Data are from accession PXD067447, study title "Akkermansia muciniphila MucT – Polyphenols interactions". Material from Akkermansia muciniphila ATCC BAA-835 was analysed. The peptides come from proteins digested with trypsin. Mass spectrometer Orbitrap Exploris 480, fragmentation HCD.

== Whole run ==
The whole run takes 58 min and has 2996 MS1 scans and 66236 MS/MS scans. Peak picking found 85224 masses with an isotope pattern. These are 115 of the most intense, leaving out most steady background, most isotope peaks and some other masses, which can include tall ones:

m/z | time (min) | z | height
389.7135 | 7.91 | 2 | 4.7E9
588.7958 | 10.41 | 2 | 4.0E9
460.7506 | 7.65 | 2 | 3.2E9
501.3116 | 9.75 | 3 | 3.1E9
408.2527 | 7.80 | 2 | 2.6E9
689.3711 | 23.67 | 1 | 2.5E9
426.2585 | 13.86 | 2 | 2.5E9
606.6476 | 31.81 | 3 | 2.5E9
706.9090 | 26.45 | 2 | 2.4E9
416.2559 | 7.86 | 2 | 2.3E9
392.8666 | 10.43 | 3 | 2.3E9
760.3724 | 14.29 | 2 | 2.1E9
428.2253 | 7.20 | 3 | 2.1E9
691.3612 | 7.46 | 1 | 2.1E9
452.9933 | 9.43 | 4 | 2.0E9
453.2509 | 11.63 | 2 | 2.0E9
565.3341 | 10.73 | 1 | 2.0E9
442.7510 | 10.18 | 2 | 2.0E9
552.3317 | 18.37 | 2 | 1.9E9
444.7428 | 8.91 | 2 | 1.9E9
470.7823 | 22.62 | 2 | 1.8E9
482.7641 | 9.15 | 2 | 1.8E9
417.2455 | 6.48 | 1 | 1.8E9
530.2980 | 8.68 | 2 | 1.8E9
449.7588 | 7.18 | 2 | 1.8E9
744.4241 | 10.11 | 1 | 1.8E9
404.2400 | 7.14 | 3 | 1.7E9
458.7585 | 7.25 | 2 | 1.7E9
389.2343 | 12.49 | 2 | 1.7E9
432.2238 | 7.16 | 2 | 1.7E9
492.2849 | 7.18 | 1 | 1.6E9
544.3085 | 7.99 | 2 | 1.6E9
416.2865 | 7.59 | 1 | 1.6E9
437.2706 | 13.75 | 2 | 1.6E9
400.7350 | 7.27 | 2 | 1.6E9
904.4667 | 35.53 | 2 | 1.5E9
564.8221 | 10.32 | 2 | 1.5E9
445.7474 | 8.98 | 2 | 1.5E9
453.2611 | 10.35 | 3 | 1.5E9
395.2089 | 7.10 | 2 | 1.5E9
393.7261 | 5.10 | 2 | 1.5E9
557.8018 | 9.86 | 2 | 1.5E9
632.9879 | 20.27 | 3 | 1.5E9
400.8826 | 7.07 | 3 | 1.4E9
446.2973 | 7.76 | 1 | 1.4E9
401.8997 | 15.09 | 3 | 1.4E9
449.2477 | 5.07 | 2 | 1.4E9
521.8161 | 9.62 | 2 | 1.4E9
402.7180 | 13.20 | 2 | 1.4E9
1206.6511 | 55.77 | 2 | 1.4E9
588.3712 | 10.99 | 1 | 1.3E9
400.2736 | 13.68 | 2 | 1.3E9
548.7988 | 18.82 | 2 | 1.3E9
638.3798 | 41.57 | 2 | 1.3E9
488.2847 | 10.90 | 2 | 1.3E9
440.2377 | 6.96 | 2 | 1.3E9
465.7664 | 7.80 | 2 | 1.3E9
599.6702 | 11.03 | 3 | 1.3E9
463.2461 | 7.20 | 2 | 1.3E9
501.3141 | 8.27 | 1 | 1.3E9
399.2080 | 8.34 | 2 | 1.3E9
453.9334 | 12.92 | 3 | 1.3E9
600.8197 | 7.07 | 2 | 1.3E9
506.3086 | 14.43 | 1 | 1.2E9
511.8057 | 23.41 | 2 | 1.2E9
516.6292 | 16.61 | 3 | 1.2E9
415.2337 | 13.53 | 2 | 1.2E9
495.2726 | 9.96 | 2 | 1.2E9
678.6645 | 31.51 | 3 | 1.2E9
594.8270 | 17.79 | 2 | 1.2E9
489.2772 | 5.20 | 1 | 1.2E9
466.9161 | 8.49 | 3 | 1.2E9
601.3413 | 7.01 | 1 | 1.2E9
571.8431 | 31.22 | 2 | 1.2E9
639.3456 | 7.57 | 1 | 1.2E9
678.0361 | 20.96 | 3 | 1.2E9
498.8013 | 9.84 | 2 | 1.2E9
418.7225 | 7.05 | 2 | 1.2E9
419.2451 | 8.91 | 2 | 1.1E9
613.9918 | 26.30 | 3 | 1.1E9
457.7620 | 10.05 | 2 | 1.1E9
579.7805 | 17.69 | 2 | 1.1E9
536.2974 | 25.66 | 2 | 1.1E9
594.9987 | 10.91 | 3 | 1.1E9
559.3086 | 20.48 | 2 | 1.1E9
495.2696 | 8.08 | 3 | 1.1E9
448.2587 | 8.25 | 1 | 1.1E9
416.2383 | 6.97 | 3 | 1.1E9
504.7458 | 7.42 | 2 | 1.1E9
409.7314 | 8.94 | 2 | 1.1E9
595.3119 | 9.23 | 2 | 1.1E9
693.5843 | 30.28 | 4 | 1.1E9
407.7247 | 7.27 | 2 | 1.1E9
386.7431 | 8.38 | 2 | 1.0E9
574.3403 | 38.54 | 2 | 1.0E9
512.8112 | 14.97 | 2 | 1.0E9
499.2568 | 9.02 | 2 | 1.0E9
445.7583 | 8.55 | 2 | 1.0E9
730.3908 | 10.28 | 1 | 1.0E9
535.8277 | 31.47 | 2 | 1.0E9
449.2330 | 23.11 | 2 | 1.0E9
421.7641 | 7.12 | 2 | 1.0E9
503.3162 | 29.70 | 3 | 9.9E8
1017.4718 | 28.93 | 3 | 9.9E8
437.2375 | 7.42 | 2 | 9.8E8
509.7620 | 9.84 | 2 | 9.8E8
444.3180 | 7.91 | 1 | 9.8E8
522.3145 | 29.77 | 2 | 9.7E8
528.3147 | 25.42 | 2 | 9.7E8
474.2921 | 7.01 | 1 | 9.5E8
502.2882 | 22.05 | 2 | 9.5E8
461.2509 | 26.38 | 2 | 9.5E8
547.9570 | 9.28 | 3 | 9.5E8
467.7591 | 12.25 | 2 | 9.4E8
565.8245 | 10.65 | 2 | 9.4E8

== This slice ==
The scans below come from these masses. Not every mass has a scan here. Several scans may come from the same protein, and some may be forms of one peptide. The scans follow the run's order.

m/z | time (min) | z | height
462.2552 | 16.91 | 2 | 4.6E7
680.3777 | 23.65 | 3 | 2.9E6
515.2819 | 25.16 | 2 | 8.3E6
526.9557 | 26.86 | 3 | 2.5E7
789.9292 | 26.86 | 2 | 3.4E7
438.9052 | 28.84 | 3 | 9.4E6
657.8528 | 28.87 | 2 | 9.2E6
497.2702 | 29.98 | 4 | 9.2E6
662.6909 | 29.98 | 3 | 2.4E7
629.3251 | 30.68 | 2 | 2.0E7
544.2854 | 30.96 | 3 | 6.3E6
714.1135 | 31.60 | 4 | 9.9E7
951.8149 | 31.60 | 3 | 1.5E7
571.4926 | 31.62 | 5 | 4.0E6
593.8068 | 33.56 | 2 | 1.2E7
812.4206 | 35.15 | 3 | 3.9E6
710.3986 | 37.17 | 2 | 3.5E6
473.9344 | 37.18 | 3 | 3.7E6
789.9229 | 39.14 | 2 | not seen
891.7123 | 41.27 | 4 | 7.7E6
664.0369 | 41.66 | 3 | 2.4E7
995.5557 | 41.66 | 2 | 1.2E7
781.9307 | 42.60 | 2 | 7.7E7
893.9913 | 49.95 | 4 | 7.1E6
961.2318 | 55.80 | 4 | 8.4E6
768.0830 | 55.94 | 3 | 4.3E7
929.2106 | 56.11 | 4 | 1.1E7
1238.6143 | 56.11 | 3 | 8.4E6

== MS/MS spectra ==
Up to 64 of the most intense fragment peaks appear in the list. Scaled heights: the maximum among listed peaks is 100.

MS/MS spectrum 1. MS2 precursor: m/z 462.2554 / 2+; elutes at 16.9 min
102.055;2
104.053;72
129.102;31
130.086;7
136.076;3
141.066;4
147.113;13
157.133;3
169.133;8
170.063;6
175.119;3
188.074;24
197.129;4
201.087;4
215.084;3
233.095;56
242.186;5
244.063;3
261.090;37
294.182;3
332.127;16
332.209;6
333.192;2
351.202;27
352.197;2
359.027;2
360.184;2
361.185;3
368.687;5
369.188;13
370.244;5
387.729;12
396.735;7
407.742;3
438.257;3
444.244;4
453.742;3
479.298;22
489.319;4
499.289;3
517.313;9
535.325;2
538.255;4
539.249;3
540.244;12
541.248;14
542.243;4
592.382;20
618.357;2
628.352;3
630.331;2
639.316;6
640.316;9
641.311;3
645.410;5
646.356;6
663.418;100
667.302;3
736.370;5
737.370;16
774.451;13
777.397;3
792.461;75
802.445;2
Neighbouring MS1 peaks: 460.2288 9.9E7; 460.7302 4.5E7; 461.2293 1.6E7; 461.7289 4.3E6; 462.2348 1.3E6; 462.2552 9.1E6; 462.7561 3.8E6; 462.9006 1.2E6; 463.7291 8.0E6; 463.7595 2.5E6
Possible sequences:
1. MEALKGFK 0.99
Ion assignments:
663.418: y6
792.461: y7
104.053: imm M
233.095: a2
261.090: b2
129.102: y1-18
351.202: y3
479.298: y4
592.382: y5
332.127: b3
147.113: y1
774.451: y7-18
387.729: y7-18^2+
130.086: y1-17
396.735: y7^2+
332.209: y6^2+
370.244: int ALKG
242.186: int LK
201.087: int EA
453.742: precursor-17^2+
294.182: y2
777.397: b7
102.055: imm E
630.331: b6
333.192: y3-18

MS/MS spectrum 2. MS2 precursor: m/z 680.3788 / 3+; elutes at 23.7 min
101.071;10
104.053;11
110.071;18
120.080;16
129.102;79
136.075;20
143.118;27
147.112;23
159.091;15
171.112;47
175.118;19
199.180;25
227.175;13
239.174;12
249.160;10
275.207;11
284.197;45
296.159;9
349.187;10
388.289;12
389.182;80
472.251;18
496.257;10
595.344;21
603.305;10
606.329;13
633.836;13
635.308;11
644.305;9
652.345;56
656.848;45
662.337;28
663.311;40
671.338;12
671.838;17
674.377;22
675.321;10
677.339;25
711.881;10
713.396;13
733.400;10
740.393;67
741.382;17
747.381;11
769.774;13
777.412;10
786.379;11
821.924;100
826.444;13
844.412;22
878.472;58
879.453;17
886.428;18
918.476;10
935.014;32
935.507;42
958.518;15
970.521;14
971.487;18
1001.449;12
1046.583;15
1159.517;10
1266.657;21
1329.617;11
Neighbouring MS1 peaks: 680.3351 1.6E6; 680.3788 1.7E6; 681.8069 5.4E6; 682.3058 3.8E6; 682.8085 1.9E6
Possible sequences:
1. VALLYGGVGYGKQTEDLKK 0.99
Ion assignments:
821.924: y15^2+
129.102: y1-18
740.393: y14^2+
878.472: y16^2+
171.112: b2
284.197: b3
935.014: y17^2+
143.118: a2
147.112: y1
1266.657: y11
136.075: imm Y
1046.583: y9
970.521: y18^2+
633.836: y11^2+
388.289: y3
275.207: y2
711.881: y13^2+
349.187: int YGK
101.071: imm Q
733.400: y6

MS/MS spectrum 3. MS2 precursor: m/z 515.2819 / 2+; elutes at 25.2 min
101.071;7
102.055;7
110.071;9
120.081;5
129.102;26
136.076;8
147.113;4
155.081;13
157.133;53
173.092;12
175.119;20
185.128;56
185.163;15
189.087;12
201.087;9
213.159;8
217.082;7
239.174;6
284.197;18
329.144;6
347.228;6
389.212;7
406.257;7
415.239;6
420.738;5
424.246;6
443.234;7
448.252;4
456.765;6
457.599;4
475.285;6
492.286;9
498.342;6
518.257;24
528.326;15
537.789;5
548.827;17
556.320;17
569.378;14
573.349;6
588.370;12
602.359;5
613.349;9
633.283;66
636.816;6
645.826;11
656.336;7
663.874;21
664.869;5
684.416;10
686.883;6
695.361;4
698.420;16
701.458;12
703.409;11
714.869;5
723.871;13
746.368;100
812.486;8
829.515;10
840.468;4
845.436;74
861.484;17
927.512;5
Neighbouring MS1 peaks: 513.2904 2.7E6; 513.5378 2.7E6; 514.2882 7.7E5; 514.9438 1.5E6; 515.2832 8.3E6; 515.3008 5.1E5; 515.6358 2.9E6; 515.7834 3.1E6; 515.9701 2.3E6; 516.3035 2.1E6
Possible sequences:
1. ALVLDEVDR 0.99
Ion assignments:
746.368: y6
845.436: y7
633.283: y5
185.128: b2
157.133: a2
518.257: y4
175.119: y1
284.197: b3
185.163: int LV-28
213.159: int LV
389.212: y3
102.055: imm E

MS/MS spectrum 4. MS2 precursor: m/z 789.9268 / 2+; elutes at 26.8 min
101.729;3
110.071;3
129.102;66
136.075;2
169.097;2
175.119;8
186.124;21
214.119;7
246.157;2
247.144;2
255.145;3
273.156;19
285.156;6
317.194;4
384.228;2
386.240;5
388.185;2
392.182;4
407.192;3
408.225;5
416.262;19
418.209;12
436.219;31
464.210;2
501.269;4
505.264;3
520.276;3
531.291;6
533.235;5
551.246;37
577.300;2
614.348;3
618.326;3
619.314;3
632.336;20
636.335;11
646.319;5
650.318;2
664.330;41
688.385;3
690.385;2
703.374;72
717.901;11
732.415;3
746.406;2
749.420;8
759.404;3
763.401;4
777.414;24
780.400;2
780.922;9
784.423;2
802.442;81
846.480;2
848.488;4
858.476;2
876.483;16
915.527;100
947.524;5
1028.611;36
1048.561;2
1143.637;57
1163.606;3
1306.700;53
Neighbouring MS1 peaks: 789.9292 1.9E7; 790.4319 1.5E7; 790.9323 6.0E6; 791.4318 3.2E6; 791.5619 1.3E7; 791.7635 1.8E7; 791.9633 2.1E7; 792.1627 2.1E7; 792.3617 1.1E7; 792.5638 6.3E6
Possible sequences:
1. SGKYDILVATDVAAR 0.99
Ion assignments:
915.527: y9
802.442: y8
703.374: y7
1143.637: y11
1306.700: y12
664.330: b6
551.246: b5
1028.611: y10
436.219: b4
777.414: b7
186.124: int GK
632.336: y6
416.262: y4
273.156: b3
876.483: b8
418.209: b4-18
636.335: a6
717.901: y13^2+
780.922: precursor-18^2+
175.119: y1
749.420: a7
531.291: y5
408.225: a4
646.319: b6-18
947.524: b9
533.235: b5-18
392.182: int YDI
317.194: y3
848.488: a8
759.404: b7-18
520.276: int KYDI
255.145: b3-18
505.264: int YDIL
407.192: int KYD
136.075: imm Y
246.157: y2
746.406: y14^2+
1048.561: b10
858.476: b8-18

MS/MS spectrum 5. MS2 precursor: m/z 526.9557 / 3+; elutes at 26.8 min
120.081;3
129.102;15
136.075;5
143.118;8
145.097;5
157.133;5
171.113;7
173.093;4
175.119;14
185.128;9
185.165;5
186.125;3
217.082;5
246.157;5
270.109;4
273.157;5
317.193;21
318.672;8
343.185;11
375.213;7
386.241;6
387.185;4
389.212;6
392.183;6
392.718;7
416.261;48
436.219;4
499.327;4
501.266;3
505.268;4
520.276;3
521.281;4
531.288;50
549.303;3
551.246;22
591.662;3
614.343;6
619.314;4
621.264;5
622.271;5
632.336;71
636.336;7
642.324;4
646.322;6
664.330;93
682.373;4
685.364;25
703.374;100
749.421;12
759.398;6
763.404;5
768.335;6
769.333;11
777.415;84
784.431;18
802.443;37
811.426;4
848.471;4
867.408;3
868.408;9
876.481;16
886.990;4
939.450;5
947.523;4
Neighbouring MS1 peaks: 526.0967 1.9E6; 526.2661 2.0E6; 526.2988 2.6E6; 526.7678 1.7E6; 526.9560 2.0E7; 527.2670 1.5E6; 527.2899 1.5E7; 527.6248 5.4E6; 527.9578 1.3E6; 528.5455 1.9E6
The same neutral mass as scan 4, at another charge and at about the same time. Shared peaks include that scan's y1, y2, y3, y4, y5, y6, y7 and y8.
Possible sequences:
1. SGKYDILVATDVAAR 0.99
Ion assignments:
703.374: y7
664.330: b6
777.415: b7
632.336: y6
531.288: y5
416.261: y4
802.443: y8
685.364: y7-18
551.246: b5
317.193: y3
784.431: y8-18
876.481: b8
175.119: y1
749.421: a7
343.185: y7-18^2+
143.118: int VA-28
636.336: a6
392.718: y8-18^2+
171.113: int VA
646.322: b6-18
392.183: int YDI
759.398: b7-18
389.212: b7^2+
145.097: int AT-28
136.075: imm Y
217.082: int TD
273.157: b3
246.157: y2
505.268: int YDIL
436.219: b4
947.523: b9
173.093: int AT
387.185: int VATD
521.281: precursor-17^3+
520.276: int KYDI
186.125: int GK

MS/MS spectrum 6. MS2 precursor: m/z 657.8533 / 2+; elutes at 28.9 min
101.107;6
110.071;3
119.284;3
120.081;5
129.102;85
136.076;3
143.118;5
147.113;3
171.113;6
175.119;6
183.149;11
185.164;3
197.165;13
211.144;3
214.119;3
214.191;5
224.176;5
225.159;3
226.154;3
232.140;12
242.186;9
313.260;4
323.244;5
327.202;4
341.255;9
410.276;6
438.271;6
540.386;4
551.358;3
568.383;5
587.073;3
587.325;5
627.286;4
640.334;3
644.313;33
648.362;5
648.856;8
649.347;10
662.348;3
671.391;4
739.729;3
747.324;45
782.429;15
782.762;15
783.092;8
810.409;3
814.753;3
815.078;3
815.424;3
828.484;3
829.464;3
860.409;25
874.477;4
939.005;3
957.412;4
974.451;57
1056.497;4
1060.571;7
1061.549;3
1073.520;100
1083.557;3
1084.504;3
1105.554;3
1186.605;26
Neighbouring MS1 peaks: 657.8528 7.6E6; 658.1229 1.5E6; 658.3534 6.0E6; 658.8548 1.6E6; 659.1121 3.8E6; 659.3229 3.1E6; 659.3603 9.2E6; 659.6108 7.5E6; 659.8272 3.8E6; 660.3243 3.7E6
Possible sequences:
1. KIVNLCPWEGR 0.99
Ion assignments:
1073.520: y9
974.451: y8
747.324: y6
644.313: y5
1186.605: y10
860.409: y7
232.140: y2
242.186: b2
341.255: b3
175.119: y1
101.107: a1
438.271: b4-17
568.383: b5
323.244: b3-18
224.176: b2-18
214.191: a2
313.260: a3
327.202: int IVN
627.286: y5-17
1056.497: y9-17
540.386: a5
671.391: b6
225.159: b2-17
551.358: b5-17
214.119: int VN
1083.557: b9

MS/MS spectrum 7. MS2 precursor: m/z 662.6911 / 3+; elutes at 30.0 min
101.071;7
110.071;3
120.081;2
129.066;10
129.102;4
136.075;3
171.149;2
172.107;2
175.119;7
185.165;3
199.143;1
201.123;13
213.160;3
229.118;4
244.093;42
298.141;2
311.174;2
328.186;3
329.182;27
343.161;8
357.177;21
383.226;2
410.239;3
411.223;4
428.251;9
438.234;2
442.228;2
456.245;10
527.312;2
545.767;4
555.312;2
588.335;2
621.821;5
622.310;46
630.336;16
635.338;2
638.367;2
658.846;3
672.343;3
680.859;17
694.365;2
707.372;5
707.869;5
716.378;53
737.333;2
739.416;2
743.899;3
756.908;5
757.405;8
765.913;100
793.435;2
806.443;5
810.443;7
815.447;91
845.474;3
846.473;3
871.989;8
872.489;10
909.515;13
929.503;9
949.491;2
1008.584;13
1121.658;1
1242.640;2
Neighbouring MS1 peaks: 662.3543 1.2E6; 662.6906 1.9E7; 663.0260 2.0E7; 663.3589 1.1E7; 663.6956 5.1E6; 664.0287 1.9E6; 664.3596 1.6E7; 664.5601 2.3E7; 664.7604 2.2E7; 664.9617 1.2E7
Possible sequences:
1. GADIVVATPGRLVDHFYR 0.99
Ion assignments:
765.913: y13^2+
815.447: y14^2+
716.378: y12^2+
622.310: y4
244.093: b3
329.182: a4
357.177: b4
680.859: y11^2+
630.336: y10^2+
201.123: int DI-28
872.489: y15^2+ isotope
456.245: b5
129.066: b2
428.251: a5
929.503: y16^2+
757.405: y13-17^2+
871.989: y15^2+
101.071: a2
175.119: y1
707.869: y12-17^2+
806.443: b9-18
707.372: y12-18^2+
756.908: y13-18^2+
621.821: y10-17^2+
229.118: int DI
185.165: int IV-28
213.160: int IV
136.075: imm Y
328.186: int DIV
110.071: imm H
672.343: y11-17^2+
1242.640: y10-17
737.333: y5
120.081: imm F
555.312: b6
171.149: int VV-28
949.491: y7
438.234: b5-18
199.143: int VV

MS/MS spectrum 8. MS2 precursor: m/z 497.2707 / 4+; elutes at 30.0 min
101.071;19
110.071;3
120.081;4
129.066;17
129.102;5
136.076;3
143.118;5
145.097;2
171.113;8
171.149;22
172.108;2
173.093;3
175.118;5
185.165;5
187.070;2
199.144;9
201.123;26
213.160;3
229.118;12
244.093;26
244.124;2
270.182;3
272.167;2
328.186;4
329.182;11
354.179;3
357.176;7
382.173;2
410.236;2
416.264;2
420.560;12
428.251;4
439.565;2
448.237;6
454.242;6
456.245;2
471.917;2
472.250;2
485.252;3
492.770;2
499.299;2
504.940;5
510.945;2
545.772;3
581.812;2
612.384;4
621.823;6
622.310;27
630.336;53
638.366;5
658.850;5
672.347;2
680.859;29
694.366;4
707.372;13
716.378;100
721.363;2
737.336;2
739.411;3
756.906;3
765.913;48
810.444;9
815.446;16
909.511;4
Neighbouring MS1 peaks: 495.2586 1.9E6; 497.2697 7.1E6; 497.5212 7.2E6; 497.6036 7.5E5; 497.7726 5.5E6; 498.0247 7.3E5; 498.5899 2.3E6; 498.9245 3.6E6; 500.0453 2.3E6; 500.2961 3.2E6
The same neutral mass as scan 7, at another charge and at about the same time. Recurring here: scan 7's y1, y4, y5, y10^2+, y11^2+, y12^2+, y13^2+ and y14^2+.
Possible sequences:
1. GADIVVATPGRLVDHFYR 0.99
Ion assignments:
716.378: y12^2+
630.336: y10^2+
765.913: y13^2+
680.859: y11^2+
622.310: y4
201.123: int DI-28
244.093: b3
171.149: int VV-28
101.071: a2
129.066: b2
815.446: y14^2+
707.372: y12-18^2+
420.560: y10^3+
229.118: int DI
329.182: a4
199.144: int VV
171.113: int VA
357.176: b4
621.823: y10-17^2+
454.242: y11^3+
185.165: int IV-28
175.118: y1
638.366: int PGRLVD
143.118: int VA-28
328.186: int DIV
428.251: a5
120.081: imm F
110.071: imm H
213.160: int IV
756.906: y13-18^2+
136.076: imm Y
485.252: y3
270.182: int VVA
173.093: int AT
510.945: y13^3+
581.812: y9^2+
672.347: y11-17^2+
145.097: int AT-28
492.770: precursor-18^4+
456.245: b5
737.336: y5
187.070: int AD

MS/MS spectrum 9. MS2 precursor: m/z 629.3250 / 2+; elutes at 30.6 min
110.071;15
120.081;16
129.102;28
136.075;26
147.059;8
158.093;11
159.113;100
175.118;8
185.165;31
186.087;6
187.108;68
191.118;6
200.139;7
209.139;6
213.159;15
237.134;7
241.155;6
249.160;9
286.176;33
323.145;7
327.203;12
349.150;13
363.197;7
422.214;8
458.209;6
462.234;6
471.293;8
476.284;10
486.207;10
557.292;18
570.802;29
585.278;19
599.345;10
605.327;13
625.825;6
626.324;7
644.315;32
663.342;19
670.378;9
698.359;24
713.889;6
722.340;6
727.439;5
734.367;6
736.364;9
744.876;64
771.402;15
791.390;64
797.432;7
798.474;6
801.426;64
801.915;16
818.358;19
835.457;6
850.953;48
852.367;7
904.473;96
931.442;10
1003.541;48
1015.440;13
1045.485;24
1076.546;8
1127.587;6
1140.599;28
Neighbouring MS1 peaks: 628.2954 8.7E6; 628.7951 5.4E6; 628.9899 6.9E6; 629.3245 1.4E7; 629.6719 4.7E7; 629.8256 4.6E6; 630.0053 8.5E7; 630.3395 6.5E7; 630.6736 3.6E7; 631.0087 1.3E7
Possible sequences:
1. IVNLC[Propionamide]PWEGR 0.40
Ion assignments:
644.315: y5
185.165: a2
1045.485: y8
818.358: y6
213.159: b2
327.203: b3
158.093: y1-17
931.442: y7
175.118: y1

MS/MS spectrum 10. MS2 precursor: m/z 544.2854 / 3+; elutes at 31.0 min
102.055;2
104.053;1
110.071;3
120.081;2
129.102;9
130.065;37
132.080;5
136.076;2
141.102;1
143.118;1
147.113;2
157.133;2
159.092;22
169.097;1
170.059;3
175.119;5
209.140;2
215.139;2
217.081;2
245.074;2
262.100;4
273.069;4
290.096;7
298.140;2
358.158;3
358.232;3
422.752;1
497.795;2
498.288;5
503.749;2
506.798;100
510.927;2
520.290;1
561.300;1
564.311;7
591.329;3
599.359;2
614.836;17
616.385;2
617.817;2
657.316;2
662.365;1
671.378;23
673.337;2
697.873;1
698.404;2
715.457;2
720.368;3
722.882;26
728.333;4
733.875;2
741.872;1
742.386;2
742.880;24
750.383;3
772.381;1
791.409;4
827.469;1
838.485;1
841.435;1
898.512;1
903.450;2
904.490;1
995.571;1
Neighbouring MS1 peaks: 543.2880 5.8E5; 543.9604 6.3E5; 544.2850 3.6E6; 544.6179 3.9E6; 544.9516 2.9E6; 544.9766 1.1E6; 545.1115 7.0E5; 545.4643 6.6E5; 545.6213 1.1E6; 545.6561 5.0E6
Possible sequences:
1. WCLTDPAEVTIARR 0.99
Ion assignments:
506.798: y9^2+
722.882: y13^2+
671.378: y12^2+
159.092: imm W
614.836: y11^2+
564.311: y10^2+
290.096: b2
175.119: y1
498.288: y9-17^2+
262.100: a2
358.232: y6^2+
599.359: y5-17
497.795: y9-18^2+
102.055: imm E
215.139: int LT
298.140: int PAE
715.457: y6
217.081: int TD
616.385: y5
422.752: y7^2+
995.571: y9-17
169.097: int PA
141.102: int PA-28
827.469: y7-17
898.512: y8-17
Likely also present: TPAQMGAALAEAMKNK (3+), giving y1 147.113, y4 520.290, y5 591.329, y6 720.368, y7 791.409, y8 904.490

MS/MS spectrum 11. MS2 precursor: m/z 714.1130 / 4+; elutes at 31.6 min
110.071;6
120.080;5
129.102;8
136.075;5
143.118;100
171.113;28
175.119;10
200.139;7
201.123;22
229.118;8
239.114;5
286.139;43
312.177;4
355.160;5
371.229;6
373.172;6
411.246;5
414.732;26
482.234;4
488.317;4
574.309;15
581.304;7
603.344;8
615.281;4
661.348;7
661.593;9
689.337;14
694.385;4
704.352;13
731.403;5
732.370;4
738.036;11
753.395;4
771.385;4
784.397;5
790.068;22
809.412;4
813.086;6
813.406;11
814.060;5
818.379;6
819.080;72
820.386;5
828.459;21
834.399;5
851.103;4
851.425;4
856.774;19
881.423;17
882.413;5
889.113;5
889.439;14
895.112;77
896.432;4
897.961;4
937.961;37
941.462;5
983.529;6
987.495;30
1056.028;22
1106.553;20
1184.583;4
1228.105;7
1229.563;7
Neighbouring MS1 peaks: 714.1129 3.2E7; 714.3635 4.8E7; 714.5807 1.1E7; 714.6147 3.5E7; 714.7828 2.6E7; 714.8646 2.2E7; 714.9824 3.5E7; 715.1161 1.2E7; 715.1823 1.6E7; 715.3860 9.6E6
Possible sequences:
1. GIDISGVTHVINYRVPENAEDYVHR 0.99
Ion assignments:
143.118: a2
895.112: y23^3+
819.080: y21^3+
286.139: b3
937.961: y15^2+
987.495: y16^2+
171.113: b2
201.123: int IS
1056.028: y17^2+
790.068: y20^3+
1106.553: y18^2+
856.774: y22^3+
881.423: y14^2+
574.309: y4
689.337: y5
704.352: y17^3+
738.036: y18^3+
175.119: y1
229.118: int ID
1228.105: y21^2+
1229.563: y10
818.379: y6
373.172: int DISG
110.071: imm H
136.075: imm Y
411.246: y3
239.114: int TH
312.177: y2
1184.583: y20^2+
615.281: y10^2+
Likely also present: NLKAEYDLSNNKNVSFILKTPHDVPQDILSR (5+), giving y4 488.317, y5 603.344, y6 731.403, y7 828.459, b7 834.399

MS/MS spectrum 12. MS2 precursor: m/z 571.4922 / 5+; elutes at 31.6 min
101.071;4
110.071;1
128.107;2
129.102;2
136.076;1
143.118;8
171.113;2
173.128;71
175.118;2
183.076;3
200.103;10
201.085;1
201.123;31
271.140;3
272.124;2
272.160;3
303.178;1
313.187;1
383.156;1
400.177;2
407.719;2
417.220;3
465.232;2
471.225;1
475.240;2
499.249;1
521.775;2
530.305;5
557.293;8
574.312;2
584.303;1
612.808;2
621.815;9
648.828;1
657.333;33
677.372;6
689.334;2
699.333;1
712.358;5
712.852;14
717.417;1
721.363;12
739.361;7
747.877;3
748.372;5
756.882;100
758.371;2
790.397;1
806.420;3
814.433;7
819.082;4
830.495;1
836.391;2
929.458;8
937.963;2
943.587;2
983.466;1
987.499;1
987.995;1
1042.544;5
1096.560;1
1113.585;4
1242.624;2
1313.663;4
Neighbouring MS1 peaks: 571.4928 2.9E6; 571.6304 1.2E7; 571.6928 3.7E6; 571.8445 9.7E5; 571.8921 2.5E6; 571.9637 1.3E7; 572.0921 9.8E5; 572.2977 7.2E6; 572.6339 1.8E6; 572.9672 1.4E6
The same neutral mass as scan 11, at another charge and at about the same time. Recurring here: scan 11's b2, y1, y4, y5, y15^2+, y16^2+ and y21^3+.
Possible sequences:
1. GIDISGVTHVINYRVPENAEDYVHR 0.90
Ion assignments:
143.118: a2
929.458: y15-17^2+
557.293: y4-17
819.082: y21^3+
171.113: b2
175.118: y1
689.334: y5
574.312: y4
937.963: y15^2+
987.995: y16^2+ isotope
110.071: imm H
136.076: imm Y
987.499: y16^2+
Likely also present: TVAQAEALDHFLNQR (3+), giving b2 201.123, b3 272.160, y2 303.178, y3 417.220, y4 530.305, y5 677.372, y6 814.433, y8 1042.544, y9 1113.585, y10 1242.624, y11 1313.663

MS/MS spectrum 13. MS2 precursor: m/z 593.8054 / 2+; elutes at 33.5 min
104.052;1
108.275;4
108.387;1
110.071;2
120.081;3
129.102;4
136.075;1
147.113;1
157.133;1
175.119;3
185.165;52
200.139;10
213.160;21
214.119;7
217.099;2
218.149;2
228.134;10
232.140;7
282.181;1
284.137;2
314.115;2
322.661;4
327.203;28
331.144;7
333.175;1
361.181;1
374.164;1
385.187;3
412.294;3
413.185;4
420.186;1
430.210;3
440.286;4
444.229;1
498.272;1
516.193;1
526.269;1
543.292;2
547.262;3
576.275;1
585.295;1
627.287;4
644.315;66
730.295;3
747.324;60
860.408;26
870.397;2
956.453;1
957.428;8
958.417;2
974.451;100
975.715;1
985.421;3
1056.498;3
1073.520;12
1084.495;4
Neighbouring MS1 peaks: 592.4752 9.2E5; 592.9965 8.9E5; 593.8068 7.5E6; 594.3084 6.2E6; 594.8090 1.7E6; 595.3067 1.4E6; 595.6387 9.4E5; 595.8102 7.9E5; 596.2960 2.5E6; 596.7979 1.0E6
Relative to scan 6, this peptide measures about 128.10 Da lighter. Recurring here: scan 6's y1, y2, y5, y6, y7, y8 and y9. Shifted by that mass: scan 6's b3 to 213.160 (b2 here), b5 to 440.286 (b4 here), b6 to 543.292 (b5 here).
Possible sequences:
1. IVNLCPWEGR 0.99
Ion assignments:
974.451: y8
644.315: y5
747.324: y6
185.165: a2
327.203: b3
860.408: y7
213.160: b2
1073.520: y9
200.139: int NL-28
228.134: int NL
957.428: y8-17
232.140: y2
331.144: int NLC
214.119: int VN
322.661: y5^2+
627.287: y5-17
413.185: int PWE
440.286: b4
730.295: y6-17
412.294: a4
175.119: y1
1056.498: y9-17
547.262: y4
430.210: int VNLC
543.292: b5
284.137: int PW
217.099: int LC
526.269: b5-17
361.181: y3
374.164: y6^2+
585.295: precursor-17^2+
516.193: int CPWE

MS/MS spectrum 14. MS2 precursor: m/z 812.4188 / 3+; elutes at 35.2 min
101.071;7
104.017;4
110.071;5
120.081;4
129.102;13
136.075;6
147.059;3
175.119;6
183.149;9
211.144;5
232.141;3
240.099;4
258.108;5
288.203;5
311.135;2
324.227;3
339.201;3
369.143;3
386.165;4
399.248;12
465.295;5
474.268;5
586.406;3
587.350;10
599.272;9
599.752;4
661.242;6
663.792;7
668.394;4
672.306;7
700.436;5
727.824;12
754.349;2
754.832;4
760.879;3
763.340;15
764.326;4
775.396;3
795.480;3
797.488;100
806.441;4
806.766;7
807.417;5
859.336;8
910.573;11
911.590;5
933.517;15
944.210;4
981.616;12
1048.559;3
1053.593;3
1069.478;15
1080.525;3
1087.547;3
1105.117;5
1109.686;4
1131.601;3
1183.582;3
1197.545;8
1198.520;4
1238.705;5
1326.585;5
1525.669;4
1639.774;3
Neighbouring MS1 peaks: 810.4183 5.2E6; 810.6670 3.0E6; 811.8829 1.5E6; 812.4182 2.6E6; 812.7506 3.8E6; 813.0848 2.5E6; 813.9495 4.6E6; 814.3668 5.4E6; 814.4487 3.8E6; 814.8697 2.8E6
Possible sequences:
1. C[Propionamide]GYEHPTPIQEQAIPIILEGR 0.45
2. C[Propionamide]GYEHPTPIQEQAIPLILEGR 0.20
These differ only by I and L, which have the same mass.
Ion assignments, assuming the first:
797.488: y7
1069.478: b9
763.340: b13^2+
981.616: y9
727.824: b12^2+
399.248: y7^2+
910.573: y8
587.350: y5
599.272: b10^2+
183.149: int PI-28
859.336: b7
1197.545: b10
663.792: b11^2+
101.071: imm Q
175.119: y1
661.242: b5
136.075: imm Y
211.144: int PI
1238.705: y11
1326.585: b11
110.071: imm H
258.108: int QE
474.268: y4
700.436: y6
240.099: int QE-18
754.832: b13-17^2+
386.165: int QEQ
1525.669: b13
232.141: y2
339.201: int PIQ
324.227: int IPI
147.059: a1

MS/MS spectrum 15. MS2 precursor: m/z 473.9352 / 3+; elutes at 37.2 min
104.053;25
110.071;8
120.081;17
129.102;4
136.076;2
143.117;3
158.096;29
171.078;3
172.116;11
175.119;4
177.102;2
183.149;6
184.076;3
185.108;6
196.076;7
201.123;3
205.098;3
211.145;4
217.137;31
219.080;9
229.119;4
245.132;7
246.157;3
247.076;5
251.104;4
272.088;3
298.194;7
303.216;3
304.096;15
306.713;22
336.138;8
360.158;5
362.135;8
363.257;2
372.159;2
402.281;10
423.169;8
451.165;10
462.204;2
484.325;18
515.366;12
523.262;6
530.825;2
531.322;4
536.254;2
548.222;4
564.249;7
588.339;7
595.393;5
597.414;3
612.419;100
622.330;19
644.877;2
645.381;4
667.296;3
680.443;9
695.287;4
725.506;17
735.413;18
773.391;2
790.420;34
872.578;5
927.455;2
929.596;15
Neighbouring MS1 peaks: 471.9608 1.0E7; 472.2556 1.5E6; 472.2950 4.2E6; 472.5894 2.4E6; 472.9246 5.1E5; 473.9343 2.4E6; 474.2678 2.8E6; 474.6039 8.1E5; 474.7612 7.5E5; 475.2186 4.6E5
Possible sequences:
1. MLDMGFLPIVRK 0.99
Ion assignments:
612.419: y5
217.137: a2
104.053: imm M
306.713: y5^2+
725.506: y6
120.081: imm F
304.096: int DMG
929.596: y8
515.366: y4
402.281: y3
451.165: int DMGF
219.080: int DM-28
336.138: int MGF
245.132: b2
588.339: y10^2+
298.194: y5-17^2+
183.149: int LP-28
360.158: b3
872.578: y7
247.076: int DM
595.393: y5-17
129.102: y1-18
548.222: b5
229.119: int LD
211.145: int LP
695.287: b6
205.098: int GF
667.296: a6
303.216: y2
201.123: int LD-28
530.825: y9^2+
177.102: int GF-28
644.877: y11^2+
363.257: y6^2+

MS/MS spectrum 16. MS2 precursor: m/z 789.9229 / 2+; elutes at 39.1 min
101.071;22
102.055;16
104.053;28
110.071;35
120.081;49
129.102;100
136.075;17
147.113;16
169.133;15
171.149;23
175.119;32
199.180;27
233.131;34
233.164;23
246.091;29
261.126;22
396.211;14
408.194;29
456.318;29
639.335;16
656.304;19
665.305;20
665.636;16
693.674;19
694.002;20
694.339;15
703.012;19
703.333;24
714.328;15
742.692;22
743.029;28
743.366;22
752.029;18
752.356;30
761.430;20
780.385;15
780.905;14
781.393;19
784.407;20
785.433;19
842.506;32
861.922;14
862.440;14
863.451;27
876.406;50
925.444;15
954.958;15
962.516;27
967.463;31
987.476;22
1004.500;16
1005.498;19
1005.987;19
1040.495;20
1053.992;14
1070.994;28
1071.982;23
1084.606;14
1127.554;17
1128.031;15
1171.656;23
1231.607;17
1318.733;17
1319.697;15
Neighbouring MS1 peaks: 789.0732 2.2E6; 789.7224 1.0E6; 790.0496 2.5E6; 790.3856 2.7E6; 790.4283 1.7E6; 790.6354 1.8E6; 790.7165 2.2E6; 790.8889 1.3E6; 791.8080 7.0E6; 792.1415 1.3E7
Possible sequences:
1. M[Oxidation]LFSELGLSEPVLK 0.90
Ion assignments:
129.102: y1-18
120.081: imm F
233.131: a2
456.318: y4
408.194: b3
104.053: imm M
1171.656: y11
261.126: b2
1318.733: y12
102.055: imm E
147.113: y1

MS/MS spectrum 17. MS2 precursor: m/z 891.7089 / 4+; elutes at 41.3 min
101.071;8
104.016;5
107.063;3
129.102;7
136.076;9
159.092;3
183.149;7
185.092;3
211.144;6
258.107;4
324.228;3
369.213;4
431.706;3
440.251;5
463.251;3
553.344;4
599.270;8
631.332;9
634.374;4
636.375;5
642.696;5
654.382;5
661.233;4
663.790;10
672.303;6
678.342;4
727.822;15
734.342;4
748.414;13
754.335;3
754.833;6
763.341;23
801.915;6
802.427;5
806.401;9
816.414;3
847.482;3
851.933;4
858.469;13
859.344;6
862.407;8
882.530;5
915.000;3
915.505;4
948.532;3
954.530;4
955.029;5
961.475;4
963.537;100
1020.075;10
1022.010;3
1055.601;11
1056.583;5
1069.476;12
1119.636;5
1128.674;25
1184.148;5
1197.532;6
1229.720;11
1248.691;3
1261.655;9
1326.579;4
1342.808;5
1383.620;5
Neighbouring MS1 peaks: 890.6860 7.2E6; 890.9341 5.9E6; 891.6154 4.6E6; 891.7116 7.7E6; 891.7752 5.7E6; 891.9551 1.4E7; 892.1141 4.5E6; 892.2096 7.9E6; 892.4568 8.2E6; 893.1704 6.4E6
Possible sequences:
1. C[Propionamide]GYEHPTPIQEQAIPIILEGRDLIGASQTGTGK 0.25
2. C[Propionamide]GYEHPTPIQEQAIPLILEGRDLIGASQTGTGK 0.10
These differ only by I and L, which have the same mass.
Ion assignments, assuming the first:
963.537: y19^2+
763.341: b13^2+
727.822: b12^2+
858.469: y17^2+
1069.476: b9
1055.601: y21^2+
663.790: b11^2+
1020.075: y20^2+
136.076: imm Y
806.401: y9
101.071: imm Q
599.270: b10^2+
183.149: int PI-28
129.102: y1-18
1197.532: b10
801.915: y16^2+
859.344: b7
211.144: int PI
754.833: b13-17^2+
440.251: int TPIQ
642.696: y19^3+
955.029: y19-17^2+
1184.148: y23^2+
1119.636: y22^2+
258.107: int QE
678.342: y7
661.233: b5
915.505: y18^2+ isotope
954.530: y19-18^2+
1326.579: b11
463.251: y5
754.335: b13-18^2+
324.228: int IPI
915.000: y18^2+

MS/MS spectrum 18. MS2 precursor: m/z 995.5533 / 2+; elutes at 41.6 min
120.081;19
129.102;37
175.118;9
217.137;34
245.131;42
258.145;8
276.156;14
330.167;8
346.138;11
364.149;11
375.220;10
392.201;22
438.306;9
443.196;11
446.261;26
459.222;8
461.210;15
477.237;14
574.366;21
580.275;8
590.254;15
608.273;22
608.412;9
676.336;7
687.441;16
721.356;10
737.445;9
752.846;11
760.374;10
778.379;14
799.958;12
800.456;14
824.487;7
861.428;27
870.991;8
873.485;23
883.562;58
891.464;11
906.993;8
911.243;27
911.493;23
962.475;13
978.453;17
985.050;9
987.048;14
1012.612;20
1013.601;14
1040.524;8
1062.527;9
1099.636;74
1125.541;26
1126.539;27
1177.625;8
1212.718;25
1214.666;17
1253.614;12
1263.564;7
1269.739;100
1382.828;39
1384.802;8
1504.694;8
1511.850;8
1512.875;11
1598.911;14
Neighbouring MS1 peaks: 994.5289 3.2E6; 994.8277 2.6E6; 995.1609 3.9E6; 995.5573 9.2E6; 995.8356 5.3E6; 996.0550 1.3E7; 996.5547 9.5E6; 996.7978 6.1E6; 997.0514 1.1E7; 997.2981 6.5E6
Possible sequences:
1. MLFSELGLSEPVLKAVEK 0.99
Ion assignments:
1269.739: y12
1099.636: y10
883.562: y8
245.131: b2
1382.828: y13
129.102: y1-18
217.137: a2
446.261: y4
1212.718: y11
873.485: y16^2+
608.273: b5
392.201: b3
1012.612: y9
120.081: imm F
687.441: y6
276.156: y2
800.456: y15^2+ isotope
987.048: precursor-17^2+
778.379: b7
1598.911: y15
477.237: int LFSE
799.958: y15^2+
346.138: int FSE-18
364.149: int FSE
891.464: b8
375.220: y3
760.374: b7-18
721.356: b6
608.412: int PVLKAV
438.306: int PVLK
258.145: y2-18
330.167: int SEL
1511.850: y14

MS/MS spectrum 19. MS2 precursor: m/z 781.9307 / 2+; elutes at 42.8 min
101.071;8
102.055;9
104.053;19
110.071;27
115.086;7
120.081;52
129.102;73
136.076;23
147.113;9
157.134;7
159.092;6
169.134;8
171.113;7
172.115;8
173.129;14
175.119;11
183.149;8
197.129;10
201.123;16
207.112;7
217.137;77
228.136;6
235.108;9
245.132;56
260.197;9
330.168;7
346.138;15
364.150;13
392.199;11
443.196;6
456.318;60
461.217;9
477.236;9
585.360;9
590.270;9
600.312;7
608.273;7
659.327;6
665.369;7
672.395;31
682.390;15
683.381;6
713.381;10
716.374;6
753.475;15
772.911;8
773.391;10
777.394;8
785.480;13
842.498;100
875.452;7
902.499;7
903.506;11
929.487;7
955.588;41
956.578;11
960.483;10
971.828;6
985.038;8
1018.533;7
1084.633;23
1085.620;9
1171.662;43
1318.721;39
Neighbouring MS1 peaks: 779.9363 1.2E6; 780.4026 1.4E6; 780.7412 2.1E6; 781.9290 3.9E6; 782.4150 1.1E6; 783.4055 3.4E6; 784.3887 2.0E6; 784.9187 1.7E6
Relative to scan 16, this peptide measures about 15.98 Da lighter. Recurring here: scan 16's y1, y4, y11 and y12. Moved by the same mass: that scan's b3 to 392.199.
Possible sequences:
1. MLFSELGLSEPVLK 0.99
Ion assignments:
842.498: y8
217.137: a2
129.102: y1-18
456.318: y4
245.132: b2
120.081: imm F
1171.662: y11
955.588: y9
1318.721: y12
672.395: y6
1084.633: y10
104.053: imm M
201.123: int LS
346.138: int FSE-18
173.129: int LS-28
785.480: y7
364.150: int FSE
392.199: b3
960.483: b9-18
197.129: int PV
477.236: int LFSE
147.113: y1
585.360: y5
590.270: b5-18
102.055: imm E
461.217: b4-18
235.108: int FS
260.197: y2
169.134: int PV-28
772.911: precursor-18^2+
330.168: int SEL
171.113: int LG
207.112: int FS-28
608.273: b5

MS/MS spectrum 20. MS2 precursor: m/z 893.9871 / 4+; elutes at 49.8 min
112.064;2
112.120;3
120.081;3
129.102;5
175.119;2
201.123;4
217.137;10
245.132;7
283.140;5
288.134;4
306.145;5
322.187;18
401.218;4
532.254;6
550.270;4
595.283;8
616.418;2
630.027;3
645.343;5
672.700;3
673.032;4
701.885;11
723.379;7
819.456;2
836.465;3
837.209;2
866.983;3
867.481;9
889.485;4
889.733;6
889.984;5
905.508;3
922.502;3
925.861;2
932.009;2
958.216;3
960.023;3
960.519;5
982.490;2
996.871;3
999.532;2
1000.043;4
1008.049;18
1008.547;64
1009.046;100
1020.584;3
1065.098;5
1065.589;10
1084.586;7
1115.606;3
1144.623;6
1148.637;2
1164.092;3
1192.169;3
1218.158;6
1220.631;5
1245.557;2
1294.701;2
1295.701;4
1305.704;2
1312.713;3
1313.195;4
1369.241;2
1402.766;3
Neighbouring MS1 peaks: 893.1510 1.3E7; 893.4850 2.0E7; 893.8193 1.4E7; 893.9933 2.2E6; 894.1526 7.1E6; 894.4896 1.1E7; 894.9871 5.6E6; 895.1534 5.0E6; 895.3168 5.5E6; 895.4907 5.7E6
Possible sequences:
1. EVAATISHAFYPVALDQRDELLLALLKGTDFR 0.90
Ion assignments:
322.187: y2
595.283: y5
1084.586: b30^3+
723.379: y6
889.733: precursor-17^4+
1220.631: b22^2+
889.984: precursor-17^4+ isotope
201.123: a2
889.485: precursor-18^4+
1164.092: b21^2+
996.871: y26^3+
120.081: imm F
836.465: y7
1192.169: y21^2+
630.027: y16^3+
1115.606: y30^3+
1020.584: y9
1148.637: y31^3+
175.119: y1
1369.241: b25^2+
Likely also present: MIFGTLPGGAPVELFELSSDKLTVR (3+), giving b2 245.132, b5 550.270, y5 616.418, y8 905.508, y11 1294.701

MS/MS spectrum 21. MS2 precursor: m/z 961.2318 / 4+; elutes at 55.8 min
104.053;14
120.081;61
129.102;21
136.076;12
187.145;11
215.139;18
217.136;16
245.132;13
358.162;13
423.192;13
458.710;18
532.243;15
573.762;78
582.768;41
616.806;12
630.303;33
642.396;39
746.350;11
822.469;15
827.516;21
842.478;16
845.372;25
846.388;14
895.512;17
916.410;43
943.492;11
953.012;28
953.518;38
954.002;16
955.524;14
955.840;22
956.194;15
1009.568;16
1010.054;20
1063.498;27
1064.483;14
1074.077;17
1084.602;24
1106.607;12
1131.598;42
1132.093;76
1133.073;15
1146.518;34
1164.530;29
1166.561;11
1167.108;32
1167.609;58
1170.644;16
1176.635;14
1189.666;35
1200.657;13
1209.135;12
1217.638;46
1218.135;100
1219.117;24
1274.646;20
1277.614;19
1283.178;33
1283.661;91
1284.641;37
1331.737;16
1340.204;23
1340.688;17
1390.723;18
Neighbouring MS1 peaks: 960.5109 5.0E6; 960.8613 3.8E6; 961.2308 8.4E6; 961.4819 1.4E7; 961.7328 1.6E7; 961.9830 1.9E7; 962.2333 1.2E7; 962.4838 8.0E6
Possible sequences:
1. TGRAEASGDAFTIMTADELDFAAAVENFIGKPIERK 0.90
Ion assignments:
1218.135: y22^2+ isotope
573.762: b12-18^2+
1132.093: y20^2+ isotope
120.081: imm F
1167.609: y21^2+ isotope
1217.638: y22^2+
916.410: b10
1131.598: y20^2+
582.768: b12^2+
642.396: y5
953.518: y17^2+ isotope
1146.518: b12-18
630.303: b13-18^2+
1283.178: y23^2+
1167.108: y21^2+
1164.530: b12
953.012: y17^2+
1063.498: b11
845.372: b9
129.102: y1-18
827.516: y7
1274.646: y23-17^2+
1277.614: b13
458.710: b10^2+
215.139: int TI
1074.077: y19^2+
895.512: y16^2+
1009.568: y18^2+
217.136: int IM-28
532.243: b11^2+
104.053: imm M
423.192: b9^2+
245.132: int IM
358.162: int DEL
1209.135: y22-17^2+
746.350: b15-18^2+
187.145: int TI-28

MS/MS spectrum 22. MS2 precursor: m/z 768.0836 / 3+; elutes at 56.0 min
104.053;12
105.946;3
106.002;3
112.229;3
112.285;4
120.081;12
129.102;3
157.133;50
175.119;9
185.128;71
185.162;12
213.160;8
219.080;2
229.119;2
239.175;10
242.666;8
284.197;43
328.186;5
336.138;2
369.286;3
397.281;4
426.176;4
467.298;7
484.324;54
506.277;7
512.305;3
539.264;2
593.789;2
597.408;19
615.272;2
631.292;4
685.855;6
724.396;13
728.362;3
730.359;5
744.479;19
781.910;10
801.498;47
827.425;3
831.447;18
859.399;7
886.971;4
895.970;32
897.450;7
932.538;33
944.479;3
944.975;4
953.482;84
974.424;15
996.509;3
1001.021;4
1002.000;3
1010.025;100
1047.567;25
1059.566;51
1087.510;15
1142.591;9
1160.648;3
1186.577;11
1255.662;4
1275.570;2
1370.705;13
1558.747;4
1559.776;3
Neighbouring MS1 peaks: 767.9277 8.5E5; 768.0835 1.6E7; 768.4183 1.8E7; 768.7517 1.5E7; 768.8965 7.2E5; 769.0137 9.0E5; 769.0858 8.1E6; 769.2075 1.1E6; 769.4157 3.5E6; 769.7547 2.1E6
Against scan 3, the neutral mass is about 1272.68 Da heavier. Recurring here: that scan's b2, b3 and y1.
Possible sequences:
1. ALVLDEVDRMLDMGFLPIVR 0.99
Ion assignments:
1010.025: y17^2+
953.482: y16^2+
185.128: b2
484.324: y4
1059.566: y18^2+
157.133: a2
801.498: y7
284.197: b3
932.538: y8
895.970: y15^2+
1047.567: y9
597.408: y5
744.479: y6
831.447: y14^2+
1370.705: b12
724.396: y12^2+
104.053: imm M
120.081: imm F
781.910: y13^2+
1142.591: b10
175.119: y1
213.160: int LV
242.666: y4^2+
467.298: y4-17
506.277: b9^2+
685.855: b12^2+
328.186: int VLD
1255.662: b11
944.975: y16-17^2+
1001.021: y17-18^2+
1558.747: b14
397.281: b4
886.971: y15-18^2+
1160.648: y10
512.305: b5
944.479: y16-18^2+
369.286: a4
229.119: int LD
336.138: int MGF

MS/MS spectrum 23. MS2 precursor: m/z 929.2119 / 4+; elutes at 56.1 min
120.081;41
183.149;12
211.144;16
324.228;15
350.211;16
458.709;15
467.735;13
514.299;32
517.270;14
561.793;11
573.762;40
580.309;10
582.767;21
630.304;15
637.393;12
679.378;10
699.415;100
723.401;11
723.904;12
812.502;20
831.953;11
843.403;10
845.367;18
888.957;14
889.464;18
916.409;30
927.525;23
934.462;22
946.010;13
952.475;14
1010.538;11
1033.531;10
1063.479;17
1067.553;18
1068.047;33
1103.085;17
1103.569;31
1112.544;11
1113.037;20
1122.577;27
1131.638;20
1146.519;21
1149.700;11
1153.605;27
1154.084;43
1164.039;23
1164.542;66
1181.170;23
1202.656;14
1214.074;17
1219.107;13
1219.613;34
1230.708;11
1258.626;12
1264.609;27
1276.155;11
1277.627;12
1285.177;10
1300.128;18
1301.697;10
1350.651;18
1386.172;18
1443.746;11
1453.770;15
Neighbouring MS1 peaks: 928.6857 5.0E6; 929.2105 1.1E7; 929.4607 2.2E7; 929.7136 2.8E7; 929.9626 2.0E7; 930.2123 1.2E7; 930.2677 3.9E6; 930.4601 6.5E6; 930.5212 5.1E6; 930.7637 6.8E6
Relative to scan 21, the neutral mass is about 128.08 Da lighter. The peaks in common include that scan's b9, b10, b10^2+, b11, b12, b12^2+ and b13. Moved by the same mass, divided by the ion's charge: scan 21's y17^2+ to 888.957 (y16^2+ here), y20^2+ to 1067.553 (y19^2+ here), y22^2+ to 1153.605 (y21^2+ here).
Possible sequences:
1. TGRAEASGDAFTIMTADELDFAAAVENFIGKPIER 0.90
Ion assignments:
699.415: y6
1164.542: b12
120.081: imm F
573.762: b12-18^2+
1219.613: y22^2+ isotope
1068.047: y19^2+ isotope
514.299: y4
916.409: b10
1153.605: y21^2+
582.767: b12^2+
1146.519: b12-18
812.502: y7
845.367: b9
889.464: y16^2+ isotope
1067.553: y19^2+
1063.479: b11
211.144: int PI
350.211: y6^2+
458.709: b10^2+
630.304: b13-18^2+
888.957: y16^2+
1202.656: y10
1219.107: y22^2+
183.149: int PI-28
1277.627: b13
1301.697: y11

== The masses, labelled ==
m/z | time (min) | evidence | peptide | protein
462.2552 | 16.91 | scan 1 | MEALKGFK | DEAD/DEAH box helicase domain protein (B2UP64)
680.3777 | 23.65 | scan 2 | VALLYGGVGYGKQTEDLKK | DEAD/DEAH box helicase domain protein (B2UP64)
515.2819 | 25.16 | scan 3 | ALVLDEVDR | DEAD/DEAH box helicase domain protein (B2UP64)
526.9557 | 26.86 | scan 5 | SGKYDILVATDVAAR | DEAD/DEAH box helicase domain protein (B2UP64)
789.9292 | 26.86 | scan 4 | SGKYDILVATDVAAR | DEAD/DEAH box helicase domain protein (B2UP64)
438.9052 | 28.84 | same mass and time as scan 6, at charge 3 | KIVNLCPWEGR | DEAD/DEAH box helicase domain protein (B2UP64)
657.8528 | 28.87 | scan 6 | KIVNLCPWEGR | DEAD/DEAH box helicase domain protein (B2UP64)
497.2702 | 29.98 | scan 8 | GADIVVATPGRLVDHFYR | DEAD/DEAH box helicase domain protein (B2UP64)
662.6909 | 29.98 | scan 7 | GADIVVATPGRLVDHFYR | DEAD/DEAH box helicase domain protein (B2UP64)
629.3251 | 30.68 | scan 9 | IVNLC[Propionamide]PWEGR (only a guess) | DEAD/DEAH box helicase domain protein (B2UP64), if the peptide is right
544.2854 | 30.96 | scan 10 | WCLTDPAEVTIARR | DEAD/DEAH box helicase domain protein (B2UP64)
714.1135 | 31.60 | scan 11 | GIDISGVTHVINYRVPENAEDYVHR | DEAD/DEAH box helicase domain protein (B2UP64)
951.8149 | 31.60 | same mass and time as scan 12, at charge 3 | GIDISGVTHVINYRVPENAEDYVHR | DEAD/DEAH box helicase domain protein (B2UP64)
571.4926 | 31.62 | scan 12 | GIDISGVTHVINYRVPENAEDYVHR | DEAD/DEAH box helicase domain protein (B2UP64)
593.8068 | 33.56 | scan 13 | IVNLCPWEGR | DEAD/DEAH box helicase domain protein (B2UP64)
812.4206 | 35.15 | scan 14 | C[Propionamide]GYEHPTPIQEQAIPIILEGR (only a guess) | DEAD/DEAH box helicase domain protein (B2UP64), if the peptide is right
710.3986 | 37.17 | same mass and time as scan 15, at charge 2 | MLDMGFLPIVRK | DEAD/DEAH box helicase domain protein (B2UP64)
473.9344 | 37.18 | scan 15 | MLDMGFLPIVRK | DEAD/DEAH box helicase domain protein (B2UP64)
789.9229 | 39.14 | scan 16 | M[Oxidation]LFSELGLSEPVLK | DEAD/DEAH box helicase domain protein (B2UP64)
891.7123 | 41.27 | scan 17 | C[Propionamide]GYEHPTPIQEQAIPIILEGRDLIGASQTGTGK (only a guess) | DEAD/DEAH box helicase domain protein (B2UP64), if the peptide is right
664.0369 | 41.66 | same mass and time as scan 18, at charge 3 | MLFSELGLSEPVLKAVEK | DEAD/DEAH box helicase domain protein (B2UP64)
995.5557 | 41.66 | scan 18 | MLFSELGLSEPVLKAVEK | DEAD/DEAH box helicase domain protein (B2UP64)
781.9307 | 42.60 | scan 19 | MLFSELGLSEPVLK | DEAD/DEAH box helicase domain protein (B2UP64)
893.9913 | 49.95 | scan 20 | EVAATISHAFYPVALDQRDELLLALLKGTDFR | DEAD/DEAH box helicase domain protein (B2UP64)
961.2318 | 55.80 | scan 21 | TGRAEASGDAFTIMTADELDFAAAVENFIGKPIERK | DEAD/DEAH box helicase domain protein (B2UP64)
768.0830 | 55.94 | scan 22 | ALVLDEVDRMLDMGFLPIVR | DEAD/DEAH box helicase domain protein (B2UP64)
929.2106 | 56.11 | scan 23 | TGRAEASGDAFTIMTADELDFAAAVENFIGKPIER | DEAD/DEAH box helicase domain protein (B2UP64)
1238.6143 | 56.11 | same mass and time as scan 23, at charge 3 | TGRAEASGDAFTIMTADELDFAAAVENFIGKPIER | DEAD/DEAH box helicase domain protein (B2UP64)

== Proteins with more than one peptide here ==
- Scans 1, 2, 3, 4, 5, 6, 7, 8, 10, 11, 12, 13, 15, 16, 18, 19, 20, 21, 22 and 23: 16 peptides of DEAD/DEAH box helicase domain protein (Amuc_2025, B2UP64). These scans cover residues 1-18, 99-135, 145-175, 194-239, 280-327 and 331-366 of its 400 residues. Scans 9, 14 and 17 may belong here too.